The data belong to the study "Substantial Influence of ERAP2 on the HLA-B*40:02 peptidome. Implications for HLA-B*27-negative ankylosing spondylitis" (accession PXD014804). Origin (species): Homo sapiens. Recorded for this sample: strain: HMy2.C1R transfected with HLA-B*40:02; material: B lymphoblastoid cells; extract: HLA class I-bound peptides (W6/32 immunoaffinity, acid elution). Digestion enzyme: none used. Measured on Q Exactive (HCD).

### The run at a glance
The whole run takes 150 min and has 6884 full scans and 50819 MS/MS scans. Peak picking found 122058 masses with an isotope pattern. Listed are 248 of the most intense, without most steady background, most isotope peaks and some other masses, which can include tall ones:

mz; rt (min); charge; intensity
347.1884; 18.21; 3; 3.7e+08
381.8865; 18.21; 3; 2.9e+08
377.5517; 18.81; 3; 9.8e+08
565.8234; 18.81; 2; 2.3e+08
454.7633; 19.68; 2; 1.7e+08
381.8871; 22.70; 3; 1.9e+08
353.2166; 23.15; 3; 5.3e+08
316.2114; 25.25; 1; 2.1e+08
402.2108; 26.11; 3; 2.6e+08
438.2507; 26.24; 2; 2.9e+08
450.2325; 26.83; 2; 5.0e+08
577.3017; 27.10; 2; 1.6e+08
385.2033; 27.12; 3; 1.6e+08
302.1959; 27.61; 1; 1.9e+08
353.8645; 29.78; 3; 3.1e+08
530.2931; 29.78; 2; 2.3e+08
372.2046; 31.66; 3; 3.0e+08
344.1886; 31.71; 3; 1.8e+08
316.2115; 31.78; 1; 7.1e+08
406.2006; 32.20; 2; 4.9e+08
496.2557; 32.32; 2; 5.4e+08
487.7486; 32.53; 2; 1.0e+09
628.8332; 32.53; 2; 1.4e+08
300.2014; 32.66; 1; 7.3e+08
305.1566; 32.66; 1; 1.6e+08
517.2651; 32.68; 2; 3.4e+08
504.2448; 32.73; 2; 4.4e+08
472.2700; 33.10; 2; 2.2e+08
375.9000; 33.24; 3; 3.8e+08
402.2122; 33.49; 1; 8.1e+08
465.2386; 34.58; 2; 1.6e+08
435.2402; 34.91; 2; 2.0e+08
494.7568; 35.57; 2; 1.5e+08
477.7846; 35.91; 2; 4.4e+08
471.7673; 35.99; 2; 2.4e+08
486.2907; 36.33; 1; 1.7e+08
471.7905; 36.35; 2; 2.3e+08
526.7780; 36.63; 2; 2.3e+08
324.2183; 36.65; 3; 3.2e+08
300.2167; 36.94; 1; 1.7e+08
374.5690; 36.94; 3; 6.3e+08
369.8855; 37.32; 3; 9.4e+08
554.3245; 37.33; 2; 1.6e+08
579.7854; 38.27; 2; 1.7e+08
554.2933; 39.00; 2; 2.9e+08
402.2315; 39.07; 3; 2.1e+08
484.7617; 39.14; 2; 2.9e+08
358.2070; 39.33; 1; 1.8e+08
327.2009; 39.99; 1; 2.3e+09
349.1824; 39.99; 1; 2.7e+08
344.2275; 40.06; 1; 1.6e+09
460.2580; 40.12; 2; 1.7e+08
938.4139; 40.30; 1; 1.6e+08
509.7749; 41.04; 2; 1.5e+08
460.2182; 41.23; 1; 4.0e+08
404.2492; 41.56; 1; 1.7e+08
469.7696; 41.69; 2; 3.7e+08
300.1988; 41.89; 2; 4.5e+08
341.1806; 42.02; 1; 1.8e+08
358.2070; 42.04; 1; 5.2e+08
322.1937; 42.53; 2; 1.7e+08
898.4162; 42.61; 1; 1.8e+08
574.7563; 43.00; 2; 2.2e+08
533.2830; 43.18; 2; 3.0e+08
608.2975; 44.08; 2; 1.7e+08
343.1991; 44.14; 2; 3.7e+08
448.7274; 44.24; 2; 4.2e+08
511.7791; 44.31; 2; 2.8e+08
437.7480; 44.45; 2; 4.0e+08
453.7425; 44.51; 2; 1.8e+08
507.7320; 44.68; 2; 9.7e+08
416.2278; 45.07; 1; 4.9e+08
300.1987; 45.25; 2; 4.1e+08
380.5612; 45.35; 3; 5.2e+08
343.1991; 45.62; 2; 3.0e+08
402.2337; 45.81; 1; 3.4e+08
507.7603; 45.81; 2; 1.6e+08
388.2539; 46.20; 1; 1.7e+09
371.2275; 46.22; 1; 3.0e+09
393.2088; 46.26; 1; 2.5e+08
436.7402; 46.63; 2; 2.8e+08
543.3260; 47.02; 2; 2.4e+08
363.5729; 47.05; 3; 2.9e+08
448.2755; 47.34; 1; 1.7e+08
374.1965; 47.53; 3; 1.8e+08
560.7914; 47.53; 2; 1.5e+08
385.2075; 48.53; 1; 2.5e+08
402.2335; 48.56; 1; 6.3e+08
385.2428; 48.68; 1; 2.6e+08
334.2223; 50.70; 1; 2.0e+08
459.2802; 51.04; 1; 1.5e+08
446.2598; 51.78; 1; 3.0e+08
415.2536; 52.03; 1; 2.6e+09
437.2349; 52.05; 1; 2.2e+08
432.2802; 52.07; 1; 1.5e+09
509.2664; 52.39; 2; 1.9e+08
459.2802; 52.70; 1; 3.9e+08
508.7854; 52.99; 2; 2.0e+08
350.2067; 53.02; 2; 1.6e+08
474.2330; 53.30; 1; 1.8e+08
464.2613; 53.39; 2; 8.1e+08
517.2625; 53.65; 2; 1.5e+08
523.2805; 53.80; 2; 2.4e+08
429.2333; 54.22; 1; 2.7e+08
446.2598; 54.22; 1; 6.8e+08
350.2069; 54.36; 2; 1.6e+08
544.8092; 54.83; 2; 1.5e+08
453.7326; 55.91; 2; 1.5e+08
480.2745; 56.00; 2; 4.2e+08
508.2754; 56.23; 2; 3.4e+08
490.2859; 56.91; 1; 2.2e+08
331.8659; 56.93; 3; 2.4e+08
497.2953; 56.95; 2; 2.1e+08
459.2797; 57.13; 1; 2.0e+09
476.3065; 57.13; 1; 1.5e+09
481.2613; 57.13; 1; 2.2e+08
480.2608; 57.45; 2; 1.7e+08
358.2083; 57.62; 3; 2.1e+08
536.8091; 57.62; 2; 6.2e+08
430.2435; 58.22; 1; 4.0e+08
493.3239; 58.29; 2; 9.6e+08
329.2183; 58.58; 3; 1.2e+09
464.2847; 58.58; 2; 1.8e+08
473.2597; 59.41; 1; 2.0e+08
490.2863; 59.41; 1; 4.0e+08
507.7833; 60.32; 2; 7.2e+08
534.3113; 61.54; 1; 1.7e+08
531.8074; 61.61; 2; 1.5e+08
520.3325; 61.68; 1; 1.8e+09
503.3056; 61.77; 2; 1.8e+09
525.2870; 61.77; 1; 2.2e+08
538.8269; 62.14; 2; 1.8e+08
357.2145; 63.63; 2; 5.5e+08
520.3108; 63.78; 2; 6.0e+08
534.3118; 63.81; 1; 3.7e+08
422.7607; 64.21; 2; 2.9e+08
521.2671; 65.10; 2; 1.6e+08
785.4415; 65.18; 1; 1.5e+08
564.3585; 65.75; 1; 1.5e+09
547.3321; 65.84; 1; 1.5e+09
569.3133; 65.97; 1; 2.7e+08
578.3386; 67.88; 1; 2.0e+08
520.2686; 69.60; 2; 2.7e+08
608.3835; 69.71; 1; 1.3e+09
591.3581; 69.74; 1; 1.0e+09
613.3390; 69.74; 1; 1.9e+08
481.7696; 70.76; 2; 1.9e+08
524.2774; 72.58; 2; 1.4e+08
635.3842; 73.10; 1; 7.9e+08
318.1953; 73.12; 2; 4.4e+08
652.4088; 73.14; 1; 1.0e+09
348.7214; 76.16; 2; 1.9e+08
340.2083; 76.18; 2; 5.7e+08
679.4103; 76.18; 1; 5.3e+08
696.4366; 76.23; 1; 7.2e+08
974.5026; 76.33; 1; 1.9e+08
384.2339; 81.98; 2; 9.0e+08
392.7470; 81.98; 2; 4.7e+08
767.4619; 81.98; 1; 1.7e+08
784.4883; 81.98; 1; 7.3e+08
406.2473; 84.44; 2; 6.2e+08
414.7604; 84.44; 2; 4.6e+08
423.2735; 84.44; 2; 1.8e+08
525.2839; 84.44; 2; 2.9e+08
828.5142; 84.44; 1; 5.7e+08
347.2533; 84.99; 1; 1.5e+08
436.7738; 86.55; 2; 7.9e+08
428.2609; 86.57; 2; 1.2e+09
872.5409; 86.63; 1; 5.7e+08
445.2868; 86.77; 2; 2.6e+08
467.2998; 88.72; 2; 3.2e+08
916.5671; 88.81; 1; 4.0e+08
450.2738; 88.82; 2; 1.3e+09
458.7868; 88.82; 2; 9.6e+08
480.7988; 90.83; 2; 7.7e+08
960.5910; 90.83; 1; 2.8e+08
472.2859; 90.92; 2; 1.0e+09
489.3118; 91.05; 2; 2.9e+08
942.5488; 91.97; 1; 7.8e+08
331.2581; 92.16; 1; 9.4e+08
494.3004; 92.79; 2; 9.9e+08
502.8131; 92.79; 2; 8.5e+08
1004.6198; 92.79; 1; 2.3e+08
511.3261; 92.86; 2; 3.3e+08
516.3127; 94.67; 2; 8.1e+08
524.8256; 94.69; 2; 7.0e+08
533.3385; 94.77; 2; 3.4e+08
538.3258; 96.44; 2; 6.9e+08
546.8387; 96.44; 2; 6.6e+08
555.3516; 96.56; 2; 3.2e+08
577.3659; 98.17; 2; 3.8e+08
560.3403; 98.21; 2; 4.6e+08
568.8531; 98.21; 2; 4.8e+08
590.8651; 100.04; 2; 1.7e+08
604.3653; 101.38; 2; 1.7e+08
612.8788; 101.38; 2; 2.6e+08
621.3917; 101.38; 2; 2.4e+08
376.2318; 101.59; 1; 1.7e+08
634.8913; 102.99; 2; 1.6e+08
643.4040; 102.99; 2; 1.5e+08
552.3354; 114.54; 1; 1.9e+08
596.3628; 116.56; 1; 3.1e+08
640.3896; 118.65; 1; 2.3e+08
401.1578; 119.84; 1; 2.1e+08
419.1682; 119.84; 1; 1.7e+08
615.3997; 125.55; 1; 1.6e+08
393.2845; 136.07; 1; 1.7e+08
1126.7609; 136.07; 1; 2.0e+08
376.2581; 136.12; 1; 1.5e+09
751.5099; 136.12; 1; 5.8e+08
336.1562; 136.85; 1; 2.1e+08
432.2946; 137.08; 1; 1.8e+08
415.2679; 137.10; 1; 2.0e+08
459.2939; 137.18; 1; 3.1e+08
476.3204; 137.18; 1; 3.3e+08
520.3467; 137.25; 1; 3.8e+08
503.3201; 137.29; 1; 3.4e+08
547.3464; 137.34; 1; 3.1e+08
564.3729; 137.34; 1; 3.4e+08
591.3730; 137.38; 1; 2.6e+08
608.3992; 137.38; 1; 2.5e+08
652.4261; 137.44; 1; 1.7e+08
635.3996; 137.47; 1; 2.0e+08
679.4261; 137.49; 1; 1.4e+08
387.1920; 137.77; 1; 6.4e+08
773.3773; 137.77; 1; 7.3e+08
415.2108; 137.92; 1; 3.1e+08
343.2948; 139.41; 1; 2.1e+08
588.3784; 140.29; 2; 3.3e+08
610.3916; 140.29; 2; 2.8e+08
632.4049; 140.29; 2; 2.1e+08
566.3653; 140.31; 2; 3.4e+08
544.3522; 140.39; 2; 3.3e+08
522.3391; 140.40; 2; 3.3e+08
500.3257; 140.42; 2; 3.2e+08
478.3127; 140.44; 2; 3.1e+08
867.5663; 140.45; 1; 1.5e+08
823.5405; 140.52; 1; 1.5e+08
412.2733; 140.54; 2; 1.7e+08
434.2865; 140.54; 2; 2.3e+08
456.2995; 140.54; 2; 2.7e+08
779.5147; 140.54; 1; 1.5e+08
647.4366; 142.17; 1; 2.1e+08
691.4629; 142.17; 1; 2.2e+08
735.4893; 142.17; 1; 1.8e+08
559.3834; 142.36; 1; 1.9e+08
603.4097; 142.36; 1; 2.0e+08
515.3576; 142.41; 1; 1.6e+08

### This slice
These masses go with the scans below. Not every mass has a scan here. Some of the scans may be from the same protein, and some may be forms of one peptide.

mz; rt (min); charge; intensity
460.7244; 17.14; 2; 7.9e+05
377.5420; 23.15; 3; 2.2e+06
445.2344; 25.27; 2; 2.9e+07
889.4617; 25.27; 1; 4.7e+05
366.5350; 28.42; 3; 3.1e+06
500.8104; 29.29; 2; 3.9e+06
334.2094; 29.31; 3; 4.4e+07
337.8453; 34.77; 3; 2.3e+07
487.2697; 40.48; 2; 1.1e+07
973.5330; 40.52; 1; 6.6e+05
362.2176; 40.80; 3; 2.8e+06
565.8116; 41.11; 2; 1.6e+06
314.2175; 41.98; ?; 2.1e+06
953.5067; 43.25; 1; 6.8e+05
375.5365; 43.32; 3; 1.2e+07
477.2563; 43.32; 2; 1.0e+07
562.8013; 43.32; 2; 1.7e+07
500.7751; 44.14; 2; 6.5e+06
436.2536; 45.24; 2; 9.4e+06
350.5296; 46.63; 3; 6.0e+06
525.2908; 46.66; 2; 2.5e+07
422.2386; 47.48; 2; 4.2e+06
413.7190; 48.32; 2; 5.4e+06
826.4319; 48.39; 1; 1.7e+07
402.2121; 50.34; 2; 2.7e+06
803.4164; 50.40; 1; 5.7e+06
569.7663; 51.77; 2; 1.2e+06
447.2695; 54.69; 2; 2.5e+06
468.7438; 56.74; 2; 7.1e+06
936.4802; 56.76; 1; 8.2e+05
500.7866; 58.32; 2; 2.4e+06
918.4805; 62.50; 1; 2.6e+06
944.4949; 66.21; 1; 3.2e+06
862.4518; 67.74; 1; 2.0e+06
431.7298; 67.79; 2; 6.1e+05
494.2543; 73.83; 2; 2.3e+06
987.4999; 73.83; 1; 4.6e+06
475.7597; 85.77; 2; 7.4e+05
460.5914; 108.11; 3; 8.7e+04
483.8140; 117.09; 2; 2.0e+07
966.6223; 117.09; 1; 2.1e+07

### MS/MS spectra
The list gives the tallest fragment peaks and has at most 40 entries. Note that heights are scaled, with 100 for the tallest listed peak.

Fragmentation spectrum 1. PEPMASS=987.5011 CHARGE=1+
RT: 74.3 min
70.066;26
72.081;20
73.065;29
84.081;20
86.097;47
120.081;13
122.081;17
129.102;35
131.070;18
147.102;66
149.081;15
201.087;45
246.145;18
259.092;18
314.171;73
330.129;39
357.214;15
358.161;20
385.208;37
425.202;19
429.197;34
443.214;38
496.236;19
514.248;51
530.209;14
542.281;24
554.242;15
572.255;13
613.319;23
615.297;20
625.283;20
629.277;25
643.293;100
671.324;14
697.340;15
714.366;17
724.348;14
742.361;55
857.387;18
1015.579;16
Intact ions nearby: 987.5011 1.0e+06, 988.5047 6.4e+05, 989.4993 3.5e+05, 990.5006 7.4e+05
Peak annotations: 72.081 is imm V | 86.097 is imm L/I | 201.087 is b2+ | 246.145 is y2+ | 259.092 is internal EE | 314.171 is b3+ | 330.129 is internal AEE | 357.214 is a4+ | 358.161 is internal EEV | 385.208 is b4+ | 429.197 is internal AEEV | 443.214 is internal ELAE | 496.236 is b5-H2O+ | 514.248 is b5+ | 615.297 is a6+ | 625.283 is b6-H2O+ | 643.293 is b6+ | 714.366 is a7+ | 724.348 is b7-H2O+ | 742.361 is b7+
Interpretation: AELAEEVNL
Estimated confidence: very strong
Other contenders: none in contention
Protein: T-complex protein 1 subunit delta (CCT4, P50991)

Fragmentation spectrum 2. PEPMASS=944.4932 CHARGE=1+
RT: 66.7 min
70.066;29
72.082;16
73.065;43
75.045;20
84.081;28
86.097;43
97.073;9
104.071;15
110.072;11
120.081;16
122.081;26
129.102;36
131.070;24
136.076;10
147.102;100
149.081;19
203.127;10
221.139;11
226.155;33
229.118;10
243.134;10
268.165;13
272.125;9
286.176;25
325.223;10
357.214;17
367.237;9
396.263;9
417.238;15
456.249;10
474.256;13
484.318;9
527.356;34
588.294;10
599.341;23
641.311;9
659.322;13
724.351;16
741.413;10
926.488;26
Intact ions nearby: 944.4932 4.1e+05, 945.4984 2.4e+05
Peak annotations: 70.066 is imm P | 72.082 is imm V | 86.097 is imm L/I | 229.118 is b2+ | 268.165 is internal GPL | 417.238 is y4+ | 456.249 is y5-H2O+ | 474.256 is y5+ | 926.488 is parent-H2O+
Interpretation: VEIEGPLST
Estimated confidence: strong
Other contenders: none in contention

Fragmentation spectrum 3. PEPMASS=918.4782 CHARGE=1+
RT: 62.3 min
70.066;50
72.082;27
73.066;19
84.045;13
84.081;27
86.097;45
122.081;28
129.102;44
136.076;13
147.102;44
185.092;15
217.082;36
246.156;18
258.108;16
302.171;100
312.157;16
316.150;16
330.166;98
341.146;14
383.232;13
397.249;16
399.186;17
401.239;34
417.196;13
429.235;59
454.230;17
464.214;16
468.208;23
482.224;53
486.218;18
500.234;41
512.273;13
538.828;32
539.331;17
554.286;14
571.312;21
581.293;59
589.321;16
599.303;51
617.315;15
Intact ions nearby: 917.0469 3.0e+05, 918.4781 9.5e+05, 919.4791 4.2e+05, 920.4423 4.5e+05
Peak annotations: 72.082 is imm V | 84.045 is imm E-H2O | 86.097 is imm L/I | 217.082 is b2+ | 302.171 is a3+ | 330.166 is b3+ | 401.239 is a4+ | 429.235 is b4+ | 571.312 is y5-H2O+ | 589.321 is y5+
Interpretation: SELVEQTL
Estimated confidence: strong
Other contenders: none in contention
Protein: U5 small nuclear ribonucleoprotein 200 kDa helicase (SNRNP200, O75643)

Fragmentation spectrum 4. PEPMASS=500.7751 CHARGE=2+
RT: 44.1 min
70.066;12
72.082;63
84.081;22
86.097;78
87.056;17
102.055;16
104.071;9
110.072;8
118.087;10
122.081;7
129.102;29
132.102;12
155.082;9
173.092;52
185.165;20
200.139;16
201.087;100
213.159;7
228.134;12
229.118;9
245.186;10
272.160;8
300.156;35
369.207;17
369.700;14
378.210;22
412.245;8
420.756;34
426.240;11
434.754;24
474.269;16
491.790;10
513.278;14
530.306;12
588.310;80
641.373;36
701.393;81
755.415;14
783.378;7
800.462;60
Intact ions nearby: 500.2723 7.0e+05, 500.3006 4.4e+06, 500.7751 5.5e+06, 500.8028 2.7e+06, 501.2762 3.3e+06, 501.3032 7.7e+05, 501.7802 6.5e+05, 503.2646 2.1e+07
Peak annotations: 72.082 is imm V | 86.097 is imm L/I | 87.056 is imm N | 102.055 is imm E | 118.087 is y1+ | 173.092 is a2+ | 185.165 is internal VI-CO | 200.139 is internal IN-CO | 201.087 is b2+ | 213.159 is internal VI | 228.134 is internal IN | 229.118 is y2-H2O+ | 272.160 is a3+ | 300.156 is b3+ | 474.269 is y4+ | 588.310 is y5+ | 701.393 is y6+ | 800.462 is y7+
Interpretation: AEVINAREV
Estimated confidence: very strong
Other contenders: none in contention
Protein: Glutathione hydrolase 1 proenzyme (GGT1, P19440) (or a close relative)

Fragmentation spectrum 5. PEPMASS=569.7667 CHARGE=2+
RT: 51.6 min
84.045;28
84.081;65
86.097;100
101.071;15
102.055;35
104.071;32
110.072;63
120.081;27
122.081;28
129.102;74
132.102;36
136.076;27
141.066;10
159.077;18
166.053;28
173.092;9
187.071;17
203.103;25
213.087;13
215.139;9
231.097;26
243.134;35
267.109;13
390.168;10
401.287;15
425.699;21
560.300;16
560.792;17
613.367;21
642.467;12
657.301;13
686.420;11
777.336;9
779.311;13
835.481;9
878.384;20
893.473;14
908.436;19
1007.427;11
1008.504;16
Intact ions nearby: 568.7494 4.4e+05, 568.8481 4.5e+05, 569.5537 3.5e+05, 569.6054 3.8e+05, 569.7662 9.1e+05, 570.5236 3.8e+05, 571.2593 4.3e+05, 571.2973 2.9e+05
Peak annotations: 84.045 is imm E-H2O | 86.097 is imm L/I | 102.055 is imm E | 132.102 is y1+ | 203.103 is a2+ | 213.087 is b2-H2O+ | 231.097 is b2+ | 243.134 is y2-H2O+ | 779.311 is b6+ | 878.384 is b7+ | 908.436 is y7+ | 1007.427 is b8+
Interpretation: TEMM[Oxidation]RNVEL
Estimated confidence: moderate
Other contenders: TEM[Oxidation]MRNVEL (very weak)
Protein: Exocyst complex component 3 (EXOC3, O60645)

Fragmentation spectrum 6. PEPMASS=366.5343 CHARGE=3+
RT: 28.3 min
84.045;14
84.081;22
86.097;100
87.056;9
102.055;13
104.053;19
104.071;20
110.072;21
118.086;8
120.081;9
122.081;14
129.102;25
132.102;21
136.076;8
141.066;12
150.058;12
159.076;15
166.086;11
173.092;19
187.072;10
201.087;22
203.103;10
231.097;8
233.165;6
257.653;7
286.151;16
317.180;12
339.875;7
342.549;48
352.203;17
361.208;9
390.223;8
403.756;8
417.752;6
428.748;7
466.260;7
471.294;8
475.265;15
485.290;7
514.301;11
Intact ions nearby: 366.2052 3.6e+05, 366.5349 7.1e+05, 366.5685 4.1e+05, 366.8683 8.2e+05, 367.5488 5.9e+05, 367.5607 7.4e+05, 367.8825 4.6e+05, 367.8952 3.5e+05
Peak annotations: 84.045 is imm E-H2O | 84.081 is imm K-NH3 | 86.097 is imm L/I | 87.056 is imm N | 102.055 is imm E | 104.053 is imm M | 110.072 is imm H | 150.058 is y1+ | 286.151 is b2+ | 352.203 is b6-H2O++ | 361.208 is b6++ | 417.752 is b7++ | 466.260 is b8-NH3++
Interpretation: REIGKHINM
Estimated confidence: very strong
Other contenders: none in contention
Protein: U5 small nuclear ribonucleoprotein 200 kDa helicase (SNRNP200, O75643)

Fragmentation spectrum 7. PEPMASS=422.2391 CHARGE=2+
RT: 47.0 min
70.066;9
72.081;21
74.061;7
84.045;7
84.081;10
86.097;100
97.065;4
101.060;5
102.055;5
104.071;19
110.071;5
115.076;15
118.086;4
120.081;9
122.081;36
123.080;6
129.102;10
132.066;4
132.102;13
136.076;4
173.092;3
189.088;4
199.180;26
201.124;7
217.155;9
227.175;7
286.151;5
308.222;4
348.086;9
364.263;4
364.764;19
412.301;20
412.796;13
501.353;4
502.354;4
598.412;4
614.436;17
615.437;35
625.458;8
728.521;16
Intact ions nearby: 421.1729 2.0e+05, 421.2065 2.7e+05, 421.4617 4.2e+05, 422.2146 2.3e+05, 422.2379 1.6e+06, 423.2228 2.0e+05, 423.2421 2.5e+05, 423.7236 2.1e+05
Peak annotations: -
Interpretation: no confident match

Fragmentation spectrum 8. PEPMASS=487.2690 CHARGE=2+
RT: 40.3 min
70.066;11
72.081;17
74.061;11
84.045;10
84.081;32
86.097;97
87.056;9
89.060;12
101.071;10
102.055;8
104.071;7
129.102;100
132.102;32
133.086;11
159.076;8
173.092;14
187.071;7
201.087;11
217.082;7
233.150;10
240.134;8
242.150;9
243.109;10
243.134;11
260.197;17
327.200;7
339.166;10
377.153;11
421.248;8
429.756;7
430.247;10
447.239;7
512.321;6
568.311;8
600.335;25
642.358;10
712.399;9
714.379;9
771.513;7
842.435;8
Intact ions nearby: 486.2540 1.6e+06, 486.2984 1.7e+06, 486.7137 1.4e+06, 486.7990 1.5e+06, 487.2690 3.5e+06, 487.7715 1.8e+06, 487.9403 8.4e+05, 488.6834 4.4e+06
Peak annotations: 84.045 is imm E-H2O | 84.081 is imm K-NH3 | 86.097 is imm L/I | 87.056 is imm N | 101.071 is imm Q | 102.055 is imm E | 132.102 is y1+ | 240.134 is b2-H2O+ | 242.150 is y2-H2O+ | 243.134 is y2-NH3+ | 600.335 is b6+ | 714.379 is b7+ | 842.435 is b8+
Interpretation: KESAAINQI
Estimated confidence: strong
Other contenders: none in contention
Protein: Lymphoid enhancer-binding factor 1 (LEF1, Q9UJU2) (or a close relative)

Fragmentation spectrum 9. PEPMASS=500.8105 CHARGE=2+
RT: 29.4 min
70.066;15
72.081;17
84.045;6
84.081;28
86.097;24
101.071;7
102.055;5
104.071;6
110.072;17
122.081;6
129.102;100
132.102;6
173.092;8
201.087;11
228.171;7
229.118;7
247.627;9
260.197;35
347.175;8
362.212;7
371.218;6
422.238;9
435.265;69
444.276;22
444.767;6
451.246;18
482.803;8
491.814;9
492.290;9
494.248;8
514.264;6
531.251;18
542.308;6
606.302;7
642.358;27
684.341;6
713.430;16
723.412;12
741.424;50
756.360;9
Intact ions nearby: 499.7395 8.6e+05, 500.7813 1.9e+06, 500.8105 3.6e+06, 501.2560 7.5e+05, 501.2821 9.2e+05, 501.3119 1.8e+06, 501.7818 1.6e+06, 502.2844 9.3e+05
Peak annotations: 72.081 is imm V | 84.045 is imm E-H2O | 84.081 is imm K-NH3 | 86.097 is imm L/I | 102.055 is imm E | 132.102 is y1+ | 228.171 is internal KV | 229.118 is internal EV | 260.197 is y2+ | 362.212 is b6-H2O++ | 371.218 is b6++ | 435.265 is b7++ | 491.814 is parent-H2O++ | 514.264 is b4+ | 642.358 is b5+ | 713.430 is a6+ | 723.412 is b6-H2O+ | 741.424 is b6+
Interpretation: REVEKVKL
Estimated confidence: very strong
Other contenders: none in contention
Protein: Nuclear pore glycoprotein p62 (NUP62, P37198)

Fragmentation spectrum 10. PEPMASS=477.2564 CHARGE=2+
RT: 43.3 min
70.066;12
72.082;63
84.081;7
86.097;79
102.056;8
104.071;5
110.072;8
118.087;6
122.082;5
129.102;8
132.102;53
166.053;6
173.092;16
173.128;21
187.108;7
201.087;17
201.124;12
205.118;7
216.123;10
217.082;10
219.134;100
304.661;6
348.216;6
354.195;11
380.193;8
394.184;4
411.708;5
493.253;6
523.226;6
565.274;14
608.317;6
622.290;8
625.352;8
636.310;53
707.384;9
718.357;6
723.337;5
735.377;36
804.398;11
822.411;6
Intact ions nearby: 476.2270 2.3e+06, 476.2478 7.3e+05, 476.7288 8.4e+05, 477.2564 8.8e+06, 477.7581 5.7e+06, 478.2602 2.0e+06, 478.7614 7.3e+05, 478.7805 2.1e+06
Peak annotations: 72.082 is imm V | 86.097 is imm L/I | 102.056 is imm E | 110.072 is imm H | 132.102 is y1+ | 187.108 is internal VS | 201.124 is y2-H2O+ | 219.134 is y2+ | 380.193 is b3+ | 394.184 is internal HGQA | 411.708 is b8++ | 565.274 is b5+ | 608.317 is a6+ | 636.310 is b6+ | 707.384 is a7+ | 718.357 is b7-NH3+ | 735.377 is b7+ | 804.398 is b8-H2O+ | 822.411 is b8+
Interpretation: IEHGQAVSL
Estimated confidence: very strong
Other contenders: none in contention
Protein: Erbin (ERBIN, Q96RT1)

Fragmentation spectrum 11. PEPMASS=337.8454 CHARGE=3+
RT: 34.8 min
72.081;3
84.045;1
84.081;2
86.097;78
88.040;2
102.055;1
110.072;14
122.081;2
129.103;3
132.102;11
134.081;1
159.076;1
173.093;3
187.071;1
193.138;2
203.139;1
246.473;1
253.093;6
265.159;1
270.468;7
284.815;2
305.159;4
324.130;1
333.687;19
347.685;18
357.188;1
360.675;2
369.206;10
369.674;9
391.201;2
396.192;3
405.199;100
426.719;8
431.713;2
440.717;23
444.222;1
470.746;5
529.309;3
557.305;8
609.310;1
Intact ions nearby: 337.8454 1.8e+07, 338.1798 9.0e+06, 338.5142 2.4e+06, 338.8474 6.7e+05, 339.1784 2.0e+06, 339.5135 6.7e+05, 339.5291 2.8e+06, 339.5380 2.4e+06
Peak annotations: 84.045 is imm E-H2O | 86.097 is imm L/I | 88.040 is imm D | 102.055 is imm E | 110.072 is imm H | 132.102 is y1+ | 159.076 is internal DA-CO | 173.093 is a2+ | 187.071 is internal DA | 203.139 is y2+ | 253.093 is internal HD | 324.130 is internal HDA | 347.685 is b6++ | 357.188 is b3+ | 396.192 is b7-H2O++ | 405.199 is b7++ | 431.713 is b8-H2O++ | 440.717 is b8++ | 444.222 is b4+ | 470.746 is y8++ | 529.309 is a5+ | 557.305 is b5+
Interpretation: AERSLHDAL
Estimated confidence: weak
Other contenders: AERSIHDAL (weak)
Protein: T-complex protein 1 subunit delta (CCT4, P50991) (or a close relative)

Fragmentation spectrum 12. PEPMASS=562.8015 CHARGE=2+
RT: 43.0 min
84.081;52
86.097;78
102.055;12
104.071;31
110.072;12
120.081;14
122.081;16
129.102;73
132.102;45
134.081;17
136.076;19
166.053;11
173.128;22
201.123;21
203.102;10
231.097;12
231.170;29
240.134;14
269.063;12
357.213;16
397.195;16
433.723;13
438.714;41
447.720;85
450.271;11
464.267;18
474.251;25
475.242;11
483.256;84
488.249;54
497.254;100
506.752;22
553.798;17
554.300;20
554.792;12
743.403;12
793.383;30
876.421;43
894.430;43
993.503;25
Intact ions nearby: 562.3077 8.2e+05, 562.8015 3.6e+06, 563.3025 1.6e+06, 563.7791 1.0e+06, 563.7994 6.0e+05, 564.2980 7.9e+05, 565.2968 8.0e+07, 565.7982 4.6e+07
Peak annotations: 84.081 is imm K-NH3 | 86.097 is imm L/I | 102.055 is imm E | 132.102 is y1+ | 136.076 is imm Y | 173.128 is internal TV-CO | 201.123 is internal TV | 203.102 is internal ET-CO | 231.097 is internal ET | 231.170 is y2+ | 240.134 is b2-H2O+ | 397.195 is b6++ | 438.714 is b7-H2O++ | 447.720 is b7++ | 488.249 is b8-H2O++ | 497.254 is b8++ | 553.798 is parent-H2O++ | 554.300 is parent-H2O++ M+1 | 793.383 is b6+ | 876.421 is b7-H2O+ | 894.430 is b7+ | 993.503 is b8+
Interpretation: KERSYETVL
Estimated confidence: strong
Other contenders: none in contention
Protein: Receptor expression-enhancing protein 4 (REEP4, Q9H6H4)

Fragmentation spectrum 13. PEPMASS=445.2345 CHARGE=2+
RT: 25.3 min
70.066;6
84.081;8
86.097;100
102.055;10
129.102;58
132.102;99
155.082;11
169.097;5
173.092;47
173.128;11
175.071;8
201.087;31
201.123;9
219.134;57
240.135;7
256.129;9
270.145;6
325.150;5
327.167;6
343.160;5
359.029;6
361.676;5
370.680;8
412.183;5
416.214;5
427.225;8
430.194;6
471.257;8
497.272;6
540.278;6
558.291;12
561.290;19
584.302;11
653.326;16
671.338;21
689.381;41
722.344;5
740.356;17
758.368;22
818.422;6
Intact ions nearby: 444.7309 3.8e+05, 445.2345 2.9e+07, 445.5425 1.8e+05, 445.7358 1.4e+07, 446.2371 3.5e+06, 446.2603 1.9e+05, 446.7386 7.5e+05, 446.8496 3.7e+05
Peak annotations: 70.066 is imm P | 84.081 is imm K-NH3 | 86.097 is imm L/I | 102.055 is imm E | 132.102 is y1+ | 169.097 is internal PA | 173.092 is a2+ | 175.071 is internal SS | 201.087 is b2+ | 201.123 is y2-H2O+ | 219.134 is y2+ | 240.135 is b5-H2O++ | 256.129 is internal PAS | 327.167 is b7-H2O++ | 343.160 is internal PASS | 370.680 is b8-H2O++ | 430.194 is internal PASSS | 497.272 is b5+ | 561.290 is y6+ | 584.302 is b6+ | 653.326 is b7-H2O+ | 671.338 is b7+ | 689.381 is y7+ | 740.356 is b8-H2O+ | 758.368 is b8+ | 818.422 is y8+
Interpretation: AEKPASSSL
Estimated confidence: strong
Other contenders: APSSSLQSI (very weak)
Protein: Nuclear pore complex protein Nup88 (NUP88, Q99567)

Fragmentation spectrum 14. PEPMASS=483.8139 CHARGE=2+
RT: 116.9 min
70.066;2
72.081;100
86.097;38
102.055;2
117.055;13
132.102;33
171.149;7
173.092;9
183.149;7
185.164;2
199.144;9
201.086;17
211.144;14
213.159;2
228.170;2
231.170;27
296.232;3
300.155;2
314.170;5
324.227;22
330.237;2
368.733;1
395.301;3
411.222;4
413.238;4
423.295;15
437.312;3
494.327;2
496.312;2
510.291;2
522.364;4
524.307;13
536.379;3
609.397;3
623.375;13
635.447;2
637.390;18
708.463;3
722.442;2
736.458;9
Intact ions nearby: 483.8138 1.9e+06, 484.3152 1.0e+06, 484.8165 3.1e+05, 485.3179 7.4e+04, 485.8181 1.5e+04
Peak annotations: 70.066 is imm P | 72.081 is imm V | 86.097 is imm L/I | 102.055 is imm E | 132.102 is y1+ | 171.149 is internal VV-CO | 173.092 is a2+ | 183.149 is internal LP-CO | 199.144 is internal VV | 201.086 is b2+ | 211.144 is internal LP | 213.159 is y2-H2O+ | 231.170 is y2+ | 314.170 is b3+ | 324.227 is internal LPI | 330.237 is y3+ | 411.222 is b4+ | 423.295 is internal PIIV | 437.312 is internal LPII | 496.312 is a5+ | 522.364 is internal PIIVV | 524.307 is b5+ | 609.397 is a6+ | 637.390 is b6+ | 708.463 is a7+ | 736.458 is b7+
Interpretation: AELPIIVVL
Estimated confidence: very strong
Other contenders: none in contention
Protein: Transformation/transcription domain-associated protein (TRRAP, Q9Y4A5)

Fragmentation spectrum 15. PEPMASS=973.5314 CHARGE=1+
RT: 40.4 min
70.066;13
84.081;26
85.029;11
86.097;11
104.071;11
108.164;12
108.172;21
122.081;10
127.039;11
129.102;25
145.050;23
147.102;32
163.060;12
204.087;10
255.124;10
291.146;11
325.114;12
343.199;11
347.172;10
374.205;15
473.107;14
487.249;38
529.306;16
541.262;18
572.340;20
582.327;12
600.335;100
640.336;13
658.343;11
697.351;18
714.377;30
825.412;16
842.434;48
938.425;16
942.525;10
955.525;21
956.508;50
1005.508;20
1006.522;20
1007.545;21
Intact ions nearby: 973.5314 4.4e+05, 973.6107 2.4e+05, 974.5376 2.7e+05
Same neutral mass as scan 8, at another charge and at about the same time. The peaks in common include that scan's b6+, b7+ and b8+.
Peak annotations: 84.081 is imm K-NH3 | 86.097 is imm L/I | 343.199 is internal SAAI | 374.205 is y3+ | 487.249 is b5+ | 572.340 is a6+ | 582.327 is b6-H2O+ | 600.335 is b6+ | 697.351 is b7-NH3+ | 714.377 is b7+ | 825.412 is b8-NH3+ | 842.434 is b8+ | 955.525 is parent-H2O+ | 956.508 is parent-NH3+
Interpretation: KESAAINQI
Estimated confidence: very strong
Other contenders: none in contention
Protein: Lymphoid enhancer-binding factor 1 (LEF1, Q9UJU2) (or a close relative)

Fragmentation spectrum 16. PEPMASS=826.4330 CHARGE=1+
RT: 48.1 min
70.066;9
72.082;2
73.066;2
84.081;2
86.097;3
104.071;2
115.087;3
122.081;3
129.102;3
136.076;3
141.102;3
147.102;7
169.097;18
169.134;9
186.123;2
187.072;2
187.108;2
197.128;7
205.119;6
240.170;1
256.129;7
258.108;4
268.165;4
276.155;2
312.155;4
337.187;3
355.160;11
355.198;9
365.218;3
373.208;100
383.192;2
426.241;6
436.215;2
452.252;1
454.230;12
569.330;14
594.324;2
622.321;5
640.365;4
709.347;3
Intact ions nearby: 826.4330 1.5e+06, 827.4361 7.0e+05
Peak annotations: 70.066 is imm P | 72.082 is imm V | 141.102 is internal AP-CO | 169.097 is internal AP | 169.134 is internal PV-CO | 187.072 is b2+ | 187.108 is y2-H2O+ | 197.128 is internal PV | 205.119 is y2+ | 256.129 is internal PAS | 258.108 is b3+ | 268.165 is internal APV | 276.155 is y3+ | 355.160 is b4+ | 355.198 is y4-H2O+ | 365.218 is internal APVP | 373.208 is y4+ | 436.215 is b5-H2O+ | 452.252 is internal PVPAS | 454.230 is b5+ | 569.330 is y6+ | 594.324 is a7+ | 622.321 is b7+ | 640.365 is y7+ | 709.347 is b8+
Interpretation: GEAPVPASV
Estimated confidence: very strong
Other contenders: none in contention
Protein: Splicing factor 1 (SF1, Q15637)

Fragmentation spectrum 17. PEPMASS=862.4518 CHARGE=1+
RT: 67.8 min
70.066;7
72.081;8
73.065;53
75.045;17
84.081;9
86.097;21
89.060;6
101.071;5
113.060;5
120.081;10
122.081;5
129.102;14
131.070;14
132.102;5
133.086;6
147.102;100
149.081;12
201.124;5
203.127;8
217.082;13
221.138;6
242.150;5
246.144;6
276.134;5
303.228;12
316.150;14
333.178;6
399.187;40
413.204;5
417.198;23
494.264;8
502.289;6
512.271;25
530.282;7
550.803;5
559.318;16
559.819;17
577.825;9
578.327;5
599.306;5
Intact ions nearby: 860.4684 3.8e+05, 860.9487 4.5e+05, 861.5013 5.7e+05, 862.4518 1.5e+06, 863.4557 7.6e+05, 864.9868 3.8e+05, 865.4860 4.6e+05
Peak annotations: 72.081 is imm V | 86.097 is imm L/I | 132.102 is y1+ | 217.082 is b2+ | 246.144 is y2+ | 316.150 is b3+ | 333.178 is y3+ | 399.187 is b4-H2O+ | 417.198 is b4+ | 502.289 is a5+ | 512.271 is b5-H2O+ | 530.282 is b5+ | 599.306 is b6-H2O+
Interpretation: SEVTISNL
Estimated confidence: very strong
Other contenders: none in contention
Protein: HEAT repeat-containing protein 1 (HEATR1, Q9H583)

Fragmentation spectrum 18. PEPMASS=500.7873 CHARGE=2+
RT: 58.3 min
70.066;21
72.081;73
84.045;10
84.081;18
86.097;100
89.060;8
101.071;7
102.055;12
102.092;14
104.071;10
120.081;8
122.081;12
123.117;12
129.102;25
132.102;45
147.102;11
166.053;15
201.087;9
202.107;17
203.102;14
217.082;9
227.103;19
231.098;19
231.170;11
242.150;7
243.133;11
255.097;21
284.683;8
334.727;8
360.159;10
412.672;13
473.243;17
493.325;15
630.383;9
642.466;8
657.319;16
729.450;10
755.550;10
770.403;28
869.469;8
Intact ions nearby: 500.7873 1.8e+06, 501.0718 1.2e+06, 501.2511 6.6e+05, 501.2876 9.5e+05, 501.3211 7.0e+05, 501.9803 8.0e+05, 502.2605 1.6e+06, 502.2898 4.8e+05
Peak annotations: -
Interpretation: unidentified

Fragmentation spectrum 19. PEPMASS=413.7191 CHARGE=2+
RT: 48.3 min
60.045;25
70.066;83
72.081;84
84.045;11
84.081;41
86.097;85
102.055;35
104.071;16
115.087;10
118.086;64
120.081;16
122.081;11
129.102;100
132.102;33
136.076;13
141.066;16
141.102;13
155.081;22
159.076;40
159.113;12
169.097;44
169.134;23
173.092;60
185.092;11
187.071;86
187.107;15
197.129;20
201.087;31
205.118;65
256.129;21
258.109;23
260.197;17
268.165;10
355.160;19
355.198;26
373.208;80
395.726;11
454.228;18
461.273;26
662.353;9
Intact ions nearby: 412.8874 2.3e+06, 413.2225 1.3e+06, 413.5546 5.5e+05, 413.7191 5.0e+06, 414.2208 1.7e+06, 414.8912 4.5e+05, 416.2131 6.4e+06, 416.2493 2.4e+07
The same neutral mass as scan 16, in a different charge state and at about the same time. Recurring here: that scan's b2+, b3+, b4+, b5+, y2+ and y4+.
Peak annotations: 60.045 is imm S | 70.066 is imm P | 72.081 is imm V | 84.045 is imm E-H2O | 102.055 is imm E | 118.086 is y1+ | 141.102 is internal AP-CO | 159.076 is a2+ | 169.097 is internal AP | 169.134 is internal PV-CO | 173.092 is internal EA-CO | 187.071 is b2+ | 187.107 is y2-H2O+ | 197.129 is internal PV | 201.087 is internal EA | 205.118 is y2+ | 256.129 is internal PAS | 258.109 is b3+ | 268.165 is internal APV | 355.160 is b4+ | 355.198 is y4-H2O+ | 373.208 is y4+ | 454.228 is b5+
Interpretation: GEAPVPASV
Estimated confidence: very strong
Other contenders: none in contention
Protein: Splicing factor 1 (SF1, Q15637)

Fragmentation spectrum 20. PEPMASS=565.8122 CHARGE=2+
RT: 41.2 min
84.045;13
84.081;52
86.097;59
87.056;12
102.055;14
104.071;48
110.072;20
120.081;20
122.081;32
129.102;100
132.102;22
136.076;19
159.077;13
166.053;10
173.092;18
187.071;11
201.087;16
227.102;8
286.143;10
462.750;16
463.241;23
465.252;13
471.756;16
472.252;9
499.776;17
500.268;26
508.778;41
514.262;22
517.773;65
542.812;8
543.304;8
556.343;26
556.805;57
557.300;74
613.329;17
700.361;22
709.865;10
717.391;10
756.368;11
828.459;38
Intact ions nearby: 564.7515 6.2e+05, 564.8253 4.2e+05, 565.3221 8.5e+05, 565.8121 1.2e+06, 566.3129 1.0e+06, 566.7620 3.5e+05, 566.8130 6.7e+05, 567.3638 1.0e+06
Peak annotations: 84.045 is imm E-H2O | 84.081 is imm K-NH3 | 86.097 is imm L/I | 87.056 is imm N | 102.055 is imm E | 132.102 is y1+ | 286.143 is y3-NH3+ | 462.750 is b8-H2O++ | 463.241 is b8-NH3++ | 471.756 is b8++ | 500.268 is b9++ | 514.262 is b4+ | 556.805 is parent-H2O++ | 557.300 is parent-NH3++ | 613.329 is b5+ | 700.361 is b6+ | 828.459 is b7+
Interpretation: RELDVSKNGI
Estimated confidence: very strong
Other contenders: none in contention
Protein: Erbin (ERBIN, Q96RT1)

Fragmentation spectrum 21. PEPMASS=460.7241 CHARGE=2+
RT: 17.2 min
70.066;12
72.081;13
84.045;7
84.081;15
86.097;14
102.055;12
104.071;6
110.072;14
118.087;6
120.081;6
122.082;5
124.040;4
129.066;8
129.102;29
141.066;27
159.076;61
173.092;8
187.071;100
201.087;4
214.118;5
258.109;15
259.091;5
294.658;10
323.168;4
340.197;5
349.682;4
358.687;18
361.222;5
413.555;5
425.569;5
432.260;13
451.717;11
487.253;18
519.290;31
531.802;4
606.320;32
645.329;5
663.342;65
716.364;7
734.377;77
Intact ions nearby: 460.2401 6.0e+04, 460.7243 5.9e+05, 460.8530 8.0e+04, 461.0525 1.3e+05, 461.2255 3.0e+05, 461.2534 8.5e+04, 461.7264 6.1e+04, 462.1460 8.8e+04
Peak annotations: 72.081 is imm V | 84.045 is imm E-H2O | 102.055 is imm E | 118.087 is y1+ | 129.066 is internal AG | 159.076 is a2+ | 173.092 is internal EA-CO | 187.071 is b2+ | 201.087 is internal EA | 258.109 is b3+ | 294.658 is y6-H2O++ | 323.168 is y7-H2O++ | 358.687 is y8-H2O++ | 361.222 is y3+ | 432.260 is y4+ | 451.717 is parent-H2O++ | 519.290 is y5+ | 606.320 is y6+ | 645.329 is y7-H2O+ | 663.342 is y7+ | 716.364 is y8-H2O+ | 734.377 is y8+
Interpretation: GEAGSSARSV
Estimated confidence: very strong
Other contenders: none in contention
Protein: Ribosome biogenesis protein SLX9 homolog (SLX9, Q9NSI2)

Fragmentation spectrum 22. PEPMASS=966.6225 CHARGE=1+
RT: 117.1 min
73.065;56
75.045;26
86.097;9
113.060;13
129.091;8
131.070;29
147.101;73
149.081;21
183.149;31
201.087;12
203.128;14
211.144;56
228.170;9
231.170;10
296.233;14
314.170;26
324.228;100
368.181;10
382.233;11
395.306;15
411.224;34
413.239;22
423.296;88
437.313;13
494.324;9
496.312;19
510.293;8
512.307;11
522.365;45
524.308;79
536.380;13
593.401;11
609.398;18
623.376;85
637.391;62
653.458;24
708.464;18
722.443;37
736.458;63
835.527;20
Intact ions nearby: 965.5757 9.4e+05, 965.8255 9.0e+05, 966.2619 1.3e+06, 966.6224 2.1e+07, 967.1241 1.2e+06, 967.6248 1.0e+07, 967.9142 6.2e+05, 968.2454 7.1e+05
The same neutral mass as scan 14, in a different charge state and at about the same time. The peaks in common include scan 14's b2+, b3+, b4+, b5+, b6+, b7+ and y2+.
Peak annotations: 86.097 is imm L/I | 201.087 is b2+ | 231.170 is y2+ | 314.170 is b3+ | 324.228 is internal LPI | 411.224 is b4+ | 423.296 is internal PIIV | 437.313 is internal LPII | 496.312 is a5+ | 522.365 is internal PIIVV | 524.308 is b5+ | 609.398 is a6+ | 637.391 is b6+ | 653.458 is y6+ | 708.464 is a7+ | 736.458 is b7+ | 835.527 is b8+
Interpretation: AELPIIVVL
Estimated confidence: very strong
Other contenders: none in contention
Protein: Transformation/transcription domain-associated protein (TRRAP, Q9Y4A5)

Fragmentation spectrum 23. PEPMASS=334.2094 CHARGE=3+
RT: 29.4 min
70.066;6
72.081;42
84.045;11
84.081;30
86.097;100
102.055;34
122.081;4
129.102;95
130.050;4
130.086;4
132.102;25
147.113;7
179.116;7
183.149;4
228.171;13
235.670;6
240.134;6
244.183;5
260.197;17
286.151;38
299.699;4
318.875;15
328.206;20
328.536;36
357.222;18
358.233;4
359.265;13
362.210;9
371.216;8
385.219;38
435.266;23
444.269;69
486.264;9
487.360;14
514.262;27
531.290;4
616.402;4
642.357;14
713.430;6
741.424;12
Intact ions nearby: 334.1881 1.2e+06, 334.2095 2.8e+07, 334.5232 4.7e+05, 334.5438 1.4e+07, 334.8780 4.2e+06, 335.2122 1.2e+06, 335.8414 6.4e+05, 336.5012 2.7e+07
Same neutral mass as scan 9, at another charge and at about the same time. Recurring here: that scan's b4+, b5+, b6+, b6++, b7++, y1+ and y2+.
Peak annotations: 72.081 is imm V | 84.045 is imm E-H2O | 84.081 is imm K-NH3 | 86.097 is imm L/I | 102.055 is imm E | 132.102 is y1+ | 228.171 is internal KV | 235.670 is y4-NH3++ | 244.183 is y4++ | 260.197 is y2+ | 286.151 is b2+ | 299.699 is y5-H2O++ | 328.206 is parent-H2O+++ | 328.536 is parent-NH3+++ | 357.222 is a3+ | 359.265 is y3+ | 362.210 is b6-H2O++ | 371.216 is b6++ | 385.219 is b3+ | 435.266 is b7++ | 486.264 is a4+ | 487.360 is y4+ | 514.262 is b4+ | 616.402 is y5+ | 642.357 is b5+ | 713.430 is a6+ | 741.424 is b6+
Interpretation: REVEKVKL
Estimated confidence: very strong
Other contenders: none in contention
Protein: Nuclear pore glycoprotein p62 (NUP62, P37198)

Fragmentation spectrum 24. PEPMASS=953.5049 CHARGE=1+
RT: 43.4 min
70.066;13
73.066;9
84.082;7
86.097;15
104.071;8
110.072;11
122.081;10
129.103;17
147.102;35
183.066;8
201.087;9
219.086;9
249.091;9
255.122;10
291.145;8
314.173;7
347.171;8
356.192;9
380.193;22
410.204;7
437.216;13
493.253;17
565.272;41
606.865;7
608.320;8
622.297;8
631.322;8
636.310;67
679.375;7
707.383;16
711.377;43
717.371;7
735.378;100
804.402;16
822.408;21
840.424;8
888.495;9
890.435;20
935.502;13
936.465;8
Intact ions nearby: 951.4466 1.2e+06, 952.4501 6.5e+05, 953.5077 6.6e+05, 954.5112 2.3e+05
Same neutral mass as scan 10, in a different charge state and at about the same time. Recurring here: scan 10's b3+, b5+, b6+, b7+ and b8+.
Peak annotations: 86.097 is imm L/I | 110.072 is imm H | 356.192 is internal GQAV | 380.193 is b3+ | 437.216 is b4+ | 565.272 is b5+ | 636.310 is b6+ | 707.383 is a7+ | 711.377 is y7+ | 717.371 is b7-H2O+ | 735.378 is b7+ | 804.402 is b8-H2O+ | 822.408 is b8+ | 840.424 is y8+ | 935.502 is parent-H2O+
Interpretation: IEHGQAVSL
Estimated confidence: very strong
Other contenders: none in contention
Protein: Erbin (ERBIN, Q96RT1)

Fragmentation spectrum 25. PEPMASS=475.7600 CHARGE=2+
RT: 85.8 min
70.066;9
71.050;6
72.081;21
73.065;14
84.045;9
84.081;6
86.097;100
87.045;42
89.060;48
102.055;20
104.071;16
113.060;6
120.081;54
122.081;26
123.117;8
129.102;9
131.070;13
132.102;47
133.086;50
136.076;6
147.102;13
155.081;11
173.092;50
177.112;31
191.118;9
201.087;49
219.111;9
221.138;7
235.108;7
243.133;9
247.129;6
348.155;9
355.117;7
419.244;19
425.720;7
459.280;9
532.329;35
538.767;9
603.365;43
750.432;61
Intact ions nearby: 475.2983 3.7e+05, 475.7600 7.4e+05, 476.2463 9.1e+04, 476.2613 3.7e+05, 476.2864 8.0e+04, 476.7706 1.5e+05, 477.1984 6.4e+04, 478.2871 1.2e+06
Peak annotations: 84.045 is imm E-H2O | 86.097 is imm L/I | 102.055 is imm E | 120.081 is imm F | 173.092 is a2+ | 191.118 is internal FA-CO | 201.087 is b2+ | 219.111 is internal FA | 348.155 is b3+ | 419.244 is y3+ | 532.329 is y4+ | 603.365 is y5+ | 750.432 is y6+
Interpretation: AEFAILRM
Estimated confidence: very strong
Other contenders: none in contention
Protein: U5 small nuclear ribonucleoprotein 200 kDa helicase (SNRNP200, O75643)

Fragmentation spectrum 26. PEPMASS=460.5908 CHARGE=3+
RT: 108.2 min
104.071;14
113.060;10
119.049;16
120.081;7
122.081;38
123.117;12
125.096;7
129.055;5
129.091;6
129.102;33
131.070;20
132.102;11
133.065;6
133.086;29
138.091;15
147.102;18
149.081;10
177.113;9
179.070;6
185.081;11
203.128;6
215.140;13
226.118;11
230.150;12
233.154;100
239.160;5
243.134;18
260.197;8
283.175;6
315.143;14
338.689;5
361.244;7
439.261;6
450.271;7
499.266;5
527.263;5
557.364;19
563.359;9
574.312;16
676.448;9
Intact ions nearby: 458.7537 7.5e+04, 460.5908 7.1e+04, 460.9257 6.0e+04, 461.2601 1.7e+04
Peak annotations: -
Interpretation: no reliable match

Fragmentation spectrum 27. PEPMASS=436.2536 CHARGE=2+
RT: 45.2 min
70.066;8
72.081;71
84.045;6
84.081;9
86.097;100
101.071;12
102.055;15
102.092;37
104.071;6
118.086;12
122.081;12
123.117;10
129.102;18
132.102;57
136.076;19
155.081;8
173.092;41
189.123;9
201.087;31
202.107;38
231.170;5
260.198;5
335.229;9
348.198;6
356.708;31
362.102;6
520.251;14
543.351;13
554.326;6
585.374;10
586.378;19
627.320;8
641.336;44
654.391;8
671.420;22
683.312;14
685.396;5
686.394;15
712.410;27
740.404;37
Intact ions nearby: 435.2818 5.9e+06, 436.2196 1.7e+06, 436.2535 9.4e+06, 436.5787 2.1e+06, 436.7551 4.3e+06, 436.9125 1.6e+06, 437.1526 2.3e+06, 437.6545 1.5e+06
Peak annotations: 72.081 is imm V | 84.045 is imm E-H2O | 86.097 is imm L/I | 102.055 is imm E | 132.102 is y1+ | 173.092 is a2+ | 201.087 is b2+ | 231.170 is y2+ | 641.336 is b6+ | 654.391 is y6-NH3+ | 671.420 is y6+ | 712.410 is a7+ | 740.404 is b7+
Interpretation: AEIRGNVL
Estimated confidence: strong
Other contenders: AEVRGQVL (very weak)
Protein: Pumilio homolog 1 (PUM1, Q14671)

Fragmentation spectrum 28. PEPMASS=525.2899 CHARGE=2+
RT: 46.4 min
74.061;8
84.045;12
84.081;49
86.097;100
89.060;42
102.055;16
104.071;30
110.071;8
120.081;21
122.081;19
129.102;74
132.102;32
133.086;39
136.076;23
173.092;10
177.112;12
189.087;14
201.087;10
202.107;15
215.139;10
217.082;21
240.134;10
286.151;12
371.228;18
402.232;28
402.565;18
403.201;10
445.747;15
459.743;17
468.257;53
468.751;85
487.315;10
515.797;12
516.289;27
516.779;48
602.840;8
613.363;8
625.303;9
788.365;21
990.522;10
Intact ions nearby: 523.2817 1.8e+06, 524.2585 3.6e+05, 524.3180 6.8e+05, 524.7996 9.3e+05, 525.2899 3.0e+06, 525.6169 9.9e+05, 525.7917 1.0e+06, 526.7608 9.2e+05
Peak annotations: 84.045 is imm E-H2O | 86.097 is imm L/I | 102.055 is imm E | 132.102 is y1+ | 136.076 is imm Y | 286.151 is b2+ | 403.201 is b6++ | 459.743 is b7++ | 516.289 is parent-H2O++ | 516.779 is parent-NH3++ | 625.303 is b5-NH3+ | 788.365 is b6-NH3+
Interpretation: REERAYIL
Estimated confidence: strong
Other contenders: none in contention
Protein: T-complex protein 1 subunit delta (CCT4, P50991)

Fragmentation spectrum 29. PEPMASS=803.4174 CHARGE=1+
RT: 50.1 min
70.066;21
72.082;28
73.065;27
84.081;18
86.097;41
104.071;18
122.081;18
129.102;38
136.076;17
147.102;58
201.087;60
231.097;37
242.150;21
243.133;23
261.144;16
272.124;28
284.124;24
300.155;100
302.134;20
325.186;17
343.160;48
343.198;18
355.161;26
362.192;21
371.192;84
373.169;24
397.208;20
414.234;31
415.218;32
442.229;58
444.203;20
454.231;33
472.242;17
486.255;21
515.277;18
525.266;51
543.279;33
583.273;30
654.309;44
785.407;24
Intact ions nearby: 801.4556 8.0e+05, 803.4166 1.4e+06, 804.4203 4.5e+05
Peak annotations: 72.082 is imm V | 86.097 is imm L/I | 201.087 is b2+ | 231.097 is internal TE | 242.150 is internal VAA | 243.133 is y2-H2O+ | 261.144 is y2+ | 284.124 is internal ATE-H2O | 300.155 is b3+ | 302.134 is internal ATE | 343.198 is a4+ | 362.192 is y3+ | 371.192 is b4+ | 373.169 is internal AATE | 414.234 is a5+ | 415.218 is y4-H2O+ | 442.229 is b5+ | 486.255 is y5-H2O+ | 525.266 is b6-H2O+ | 543.279 is b6+ | 654.309 is b7-H2O+ | 785.407 is parent-H2O+
Interpretation: AEVAATEI
Estimated confidence: strong
Other contenders: none in contention
Protein: Heterogeneous nuclear ribonucleoprotein M (HNRNPM, P52272)

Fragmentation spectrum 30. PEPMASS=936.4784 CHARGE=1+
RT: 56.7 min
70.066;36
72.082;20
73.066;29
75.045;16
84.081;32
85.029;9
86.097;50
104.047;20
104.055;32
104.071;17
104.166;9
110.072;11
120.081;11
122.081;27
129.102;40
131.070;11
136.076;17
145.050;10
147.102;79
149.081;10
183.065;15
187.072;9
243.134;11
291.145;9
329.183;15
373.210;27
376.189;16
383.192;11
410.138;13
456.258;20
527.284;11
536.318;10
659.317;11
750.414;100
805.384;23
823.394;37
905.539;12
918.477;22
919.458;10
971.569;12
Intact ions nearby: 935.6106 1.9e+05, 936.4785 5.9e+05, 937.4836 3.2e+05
Peak annotations: 86.097 is imm L/I | 136.076 is imm Y | 187.072 is b2+ | 243.134 is y2-H2O+ | 456.258 is b4+ | 659.317 is b6-NH3+ | 750.414 is y6+ | 805.384 is b7+ | 918.477 is parent-H2O+ | 919.458 is parent-NH3+
Interpretation: GEIRGYEL
Estimated confidence: strong
Other contenders: none in contention
Protein: Glutathione hydrolase 1 proenzyme (GGT1, P19440) (or a close relative)

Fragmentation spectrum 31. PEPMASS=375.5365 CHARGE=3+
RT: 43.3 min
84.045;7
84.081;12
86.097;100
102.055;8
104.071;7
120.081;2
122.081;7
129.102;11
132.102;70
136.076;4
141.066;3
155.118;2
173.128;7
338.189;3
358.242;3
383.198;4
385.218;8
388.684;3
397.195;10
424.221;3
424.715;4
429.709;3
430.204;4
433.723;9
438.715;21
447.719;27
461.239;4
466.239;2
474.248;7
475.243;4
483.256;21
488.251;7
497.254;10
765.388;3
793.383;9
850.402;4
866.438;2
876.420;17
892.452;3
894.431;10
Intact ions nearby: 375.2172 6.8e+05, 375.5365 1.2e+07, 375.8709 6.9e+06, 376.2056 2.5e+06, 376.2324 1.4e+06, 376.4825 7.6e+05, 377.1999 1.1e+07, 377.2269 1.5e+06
The same neutral mass as scan 12, at another charge and at about the same time. The peaks in common include scan 12's b6+, b6++, b7+, b7++, b8++ and y1+.
Peak annotations: 84.045 is imm E-H2O | 84.081 is imm K-NH3 | 86.097 is imm L/I | 102.055 is imm E | 132.102 is y1+ | 136.076 is imm Y | 388.684 is b6-NH3++ | 397.195 is b6++ | 438.715 is b7-H2O++ | 447.719 is b7++ | 488.251 is b8-H2O++ | 497.254 is b8++ | 765.388 is a6+ | 793.383 is b6+ | 866.438 is a7+ | 876.420 is b7-H2O+ | 894.431 is b7+
Interpretation: KERSYETVL
Estimated confidence: strong
Other contenders: none in contention
Protein: Receptor expression-enhancing protein 4 (REEP4, Q9H6H4)

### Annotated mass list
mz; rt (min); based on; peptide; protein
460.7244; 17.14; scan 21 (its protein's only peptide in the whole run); GEAGSSARSV; SLX9 (rests on one peptide)
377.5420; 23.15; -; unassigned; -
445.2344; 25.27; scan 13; AEKPASSSL; NUP88
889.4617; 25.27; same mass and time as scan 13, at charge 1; AEKPASSSL; NUP88
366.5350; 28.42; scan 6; REIGKHINM; SNRNP200
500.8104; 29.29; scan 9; REVEKVKL; NUP62
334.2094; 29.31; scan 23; REVEKVKL; NUP62
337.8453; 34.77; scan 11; AERSLHDAL (I or L uncertain); CCT4 (or a close relative)
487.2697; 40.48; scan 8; KESAAINQI; LEF1 (or a close relative)
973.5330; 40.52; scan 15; KESAAINQI; LEF1 (or a close relative)
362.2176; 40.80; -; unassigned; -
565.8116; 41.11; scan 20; RELDVSKNGI; ERBIN
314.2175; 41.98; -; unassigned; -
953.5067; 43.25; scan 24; IEHGQAVSL; ERBIN
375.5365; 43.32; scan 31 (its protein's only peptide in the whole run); KERSYETVL; REEP4 (rests on one peptide)
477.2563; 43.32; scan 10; IEHGQAVSL; ERBIN
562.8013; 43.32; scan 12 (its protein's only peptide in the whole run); KERSYETVL; REEP4 (rests on one peptide)
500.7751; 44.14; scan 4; AEVINAREV; GGT1 (or a close relative)
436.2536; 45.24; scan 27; AEIRGNVL; PUM1
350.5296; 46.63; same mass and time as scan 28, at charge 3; REERAYIL; CCT4
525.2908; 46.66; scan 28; REERAYIL; CCT4
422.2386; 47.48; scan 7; unassigned; -
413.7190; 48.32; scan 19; GEAPVPASV; SF1
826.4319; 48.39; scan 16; GEAPVPASV; SF1
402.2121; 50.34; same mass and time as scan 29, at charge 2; AEVAATEI; HNRNPM
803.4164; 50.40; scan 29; AEVAATEI; HNRNPM
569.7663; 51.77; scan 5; TEMM[Oxidation]RNVEL (site uncertain); EXOC3
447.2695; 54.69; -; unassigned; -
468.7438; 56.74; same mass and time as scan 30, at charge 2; GEIRGYEL; GGT1 (or a close relative)
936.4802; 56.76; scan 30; GEIRGYEL; GGT1 (or a close relative)
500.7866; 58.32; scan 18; unassigned; -
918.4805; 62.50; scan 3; SELVEQTL; SNRNP200
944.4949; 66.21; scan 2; VEIEGPLST; -
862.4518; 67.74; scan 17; SEVTISNL; HEATR1
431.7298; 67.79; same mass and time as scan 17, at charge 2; SEVTISNL; HEATR1
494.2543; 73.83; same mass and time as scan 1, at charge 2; AELAEEVNL; CCT4
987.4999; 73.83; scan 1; AELAEEVNL; CCT4
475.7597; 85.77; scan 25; AEFAILRM; SNRNP200
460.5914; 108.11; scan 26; unassigned; -
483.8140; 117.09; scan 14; AELPIIVVL; TRRAP
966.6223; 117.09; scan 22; AELPIIVVL; TRRAP

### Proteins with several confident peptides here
- Scans 1, 11 and 28: 3 peptides of T-complex protein 1 subunit delta (CCT4, P50991). These scans cover residues 277-284, 359-367 and 401-409 of its 539 residues. 1 of the peptides could also come from a close relative.
- Scans 3, 6 and 25: 3 peptides of U5 small nuclear ribonucleoprotein 200 kDa helicase (SNRNP200, O75643). These scans cover residues 519-527, 1360-1367 and 1786-1793 of its 2136 residues.
- Scans 4 and 30: 2 peptides of Glutathione hydrolase 1 proenzyme (GGT1, P19440). These scans cover residues 101-109 and 136-143 of its 569 residues. Each could also come from a close relative.
- Scans 10, 20 and 24: 2 peptides of Erbin (ERBIN, Q96RT1). These scans cover residues 95-104 and 1386-1394 of its 1412 residues.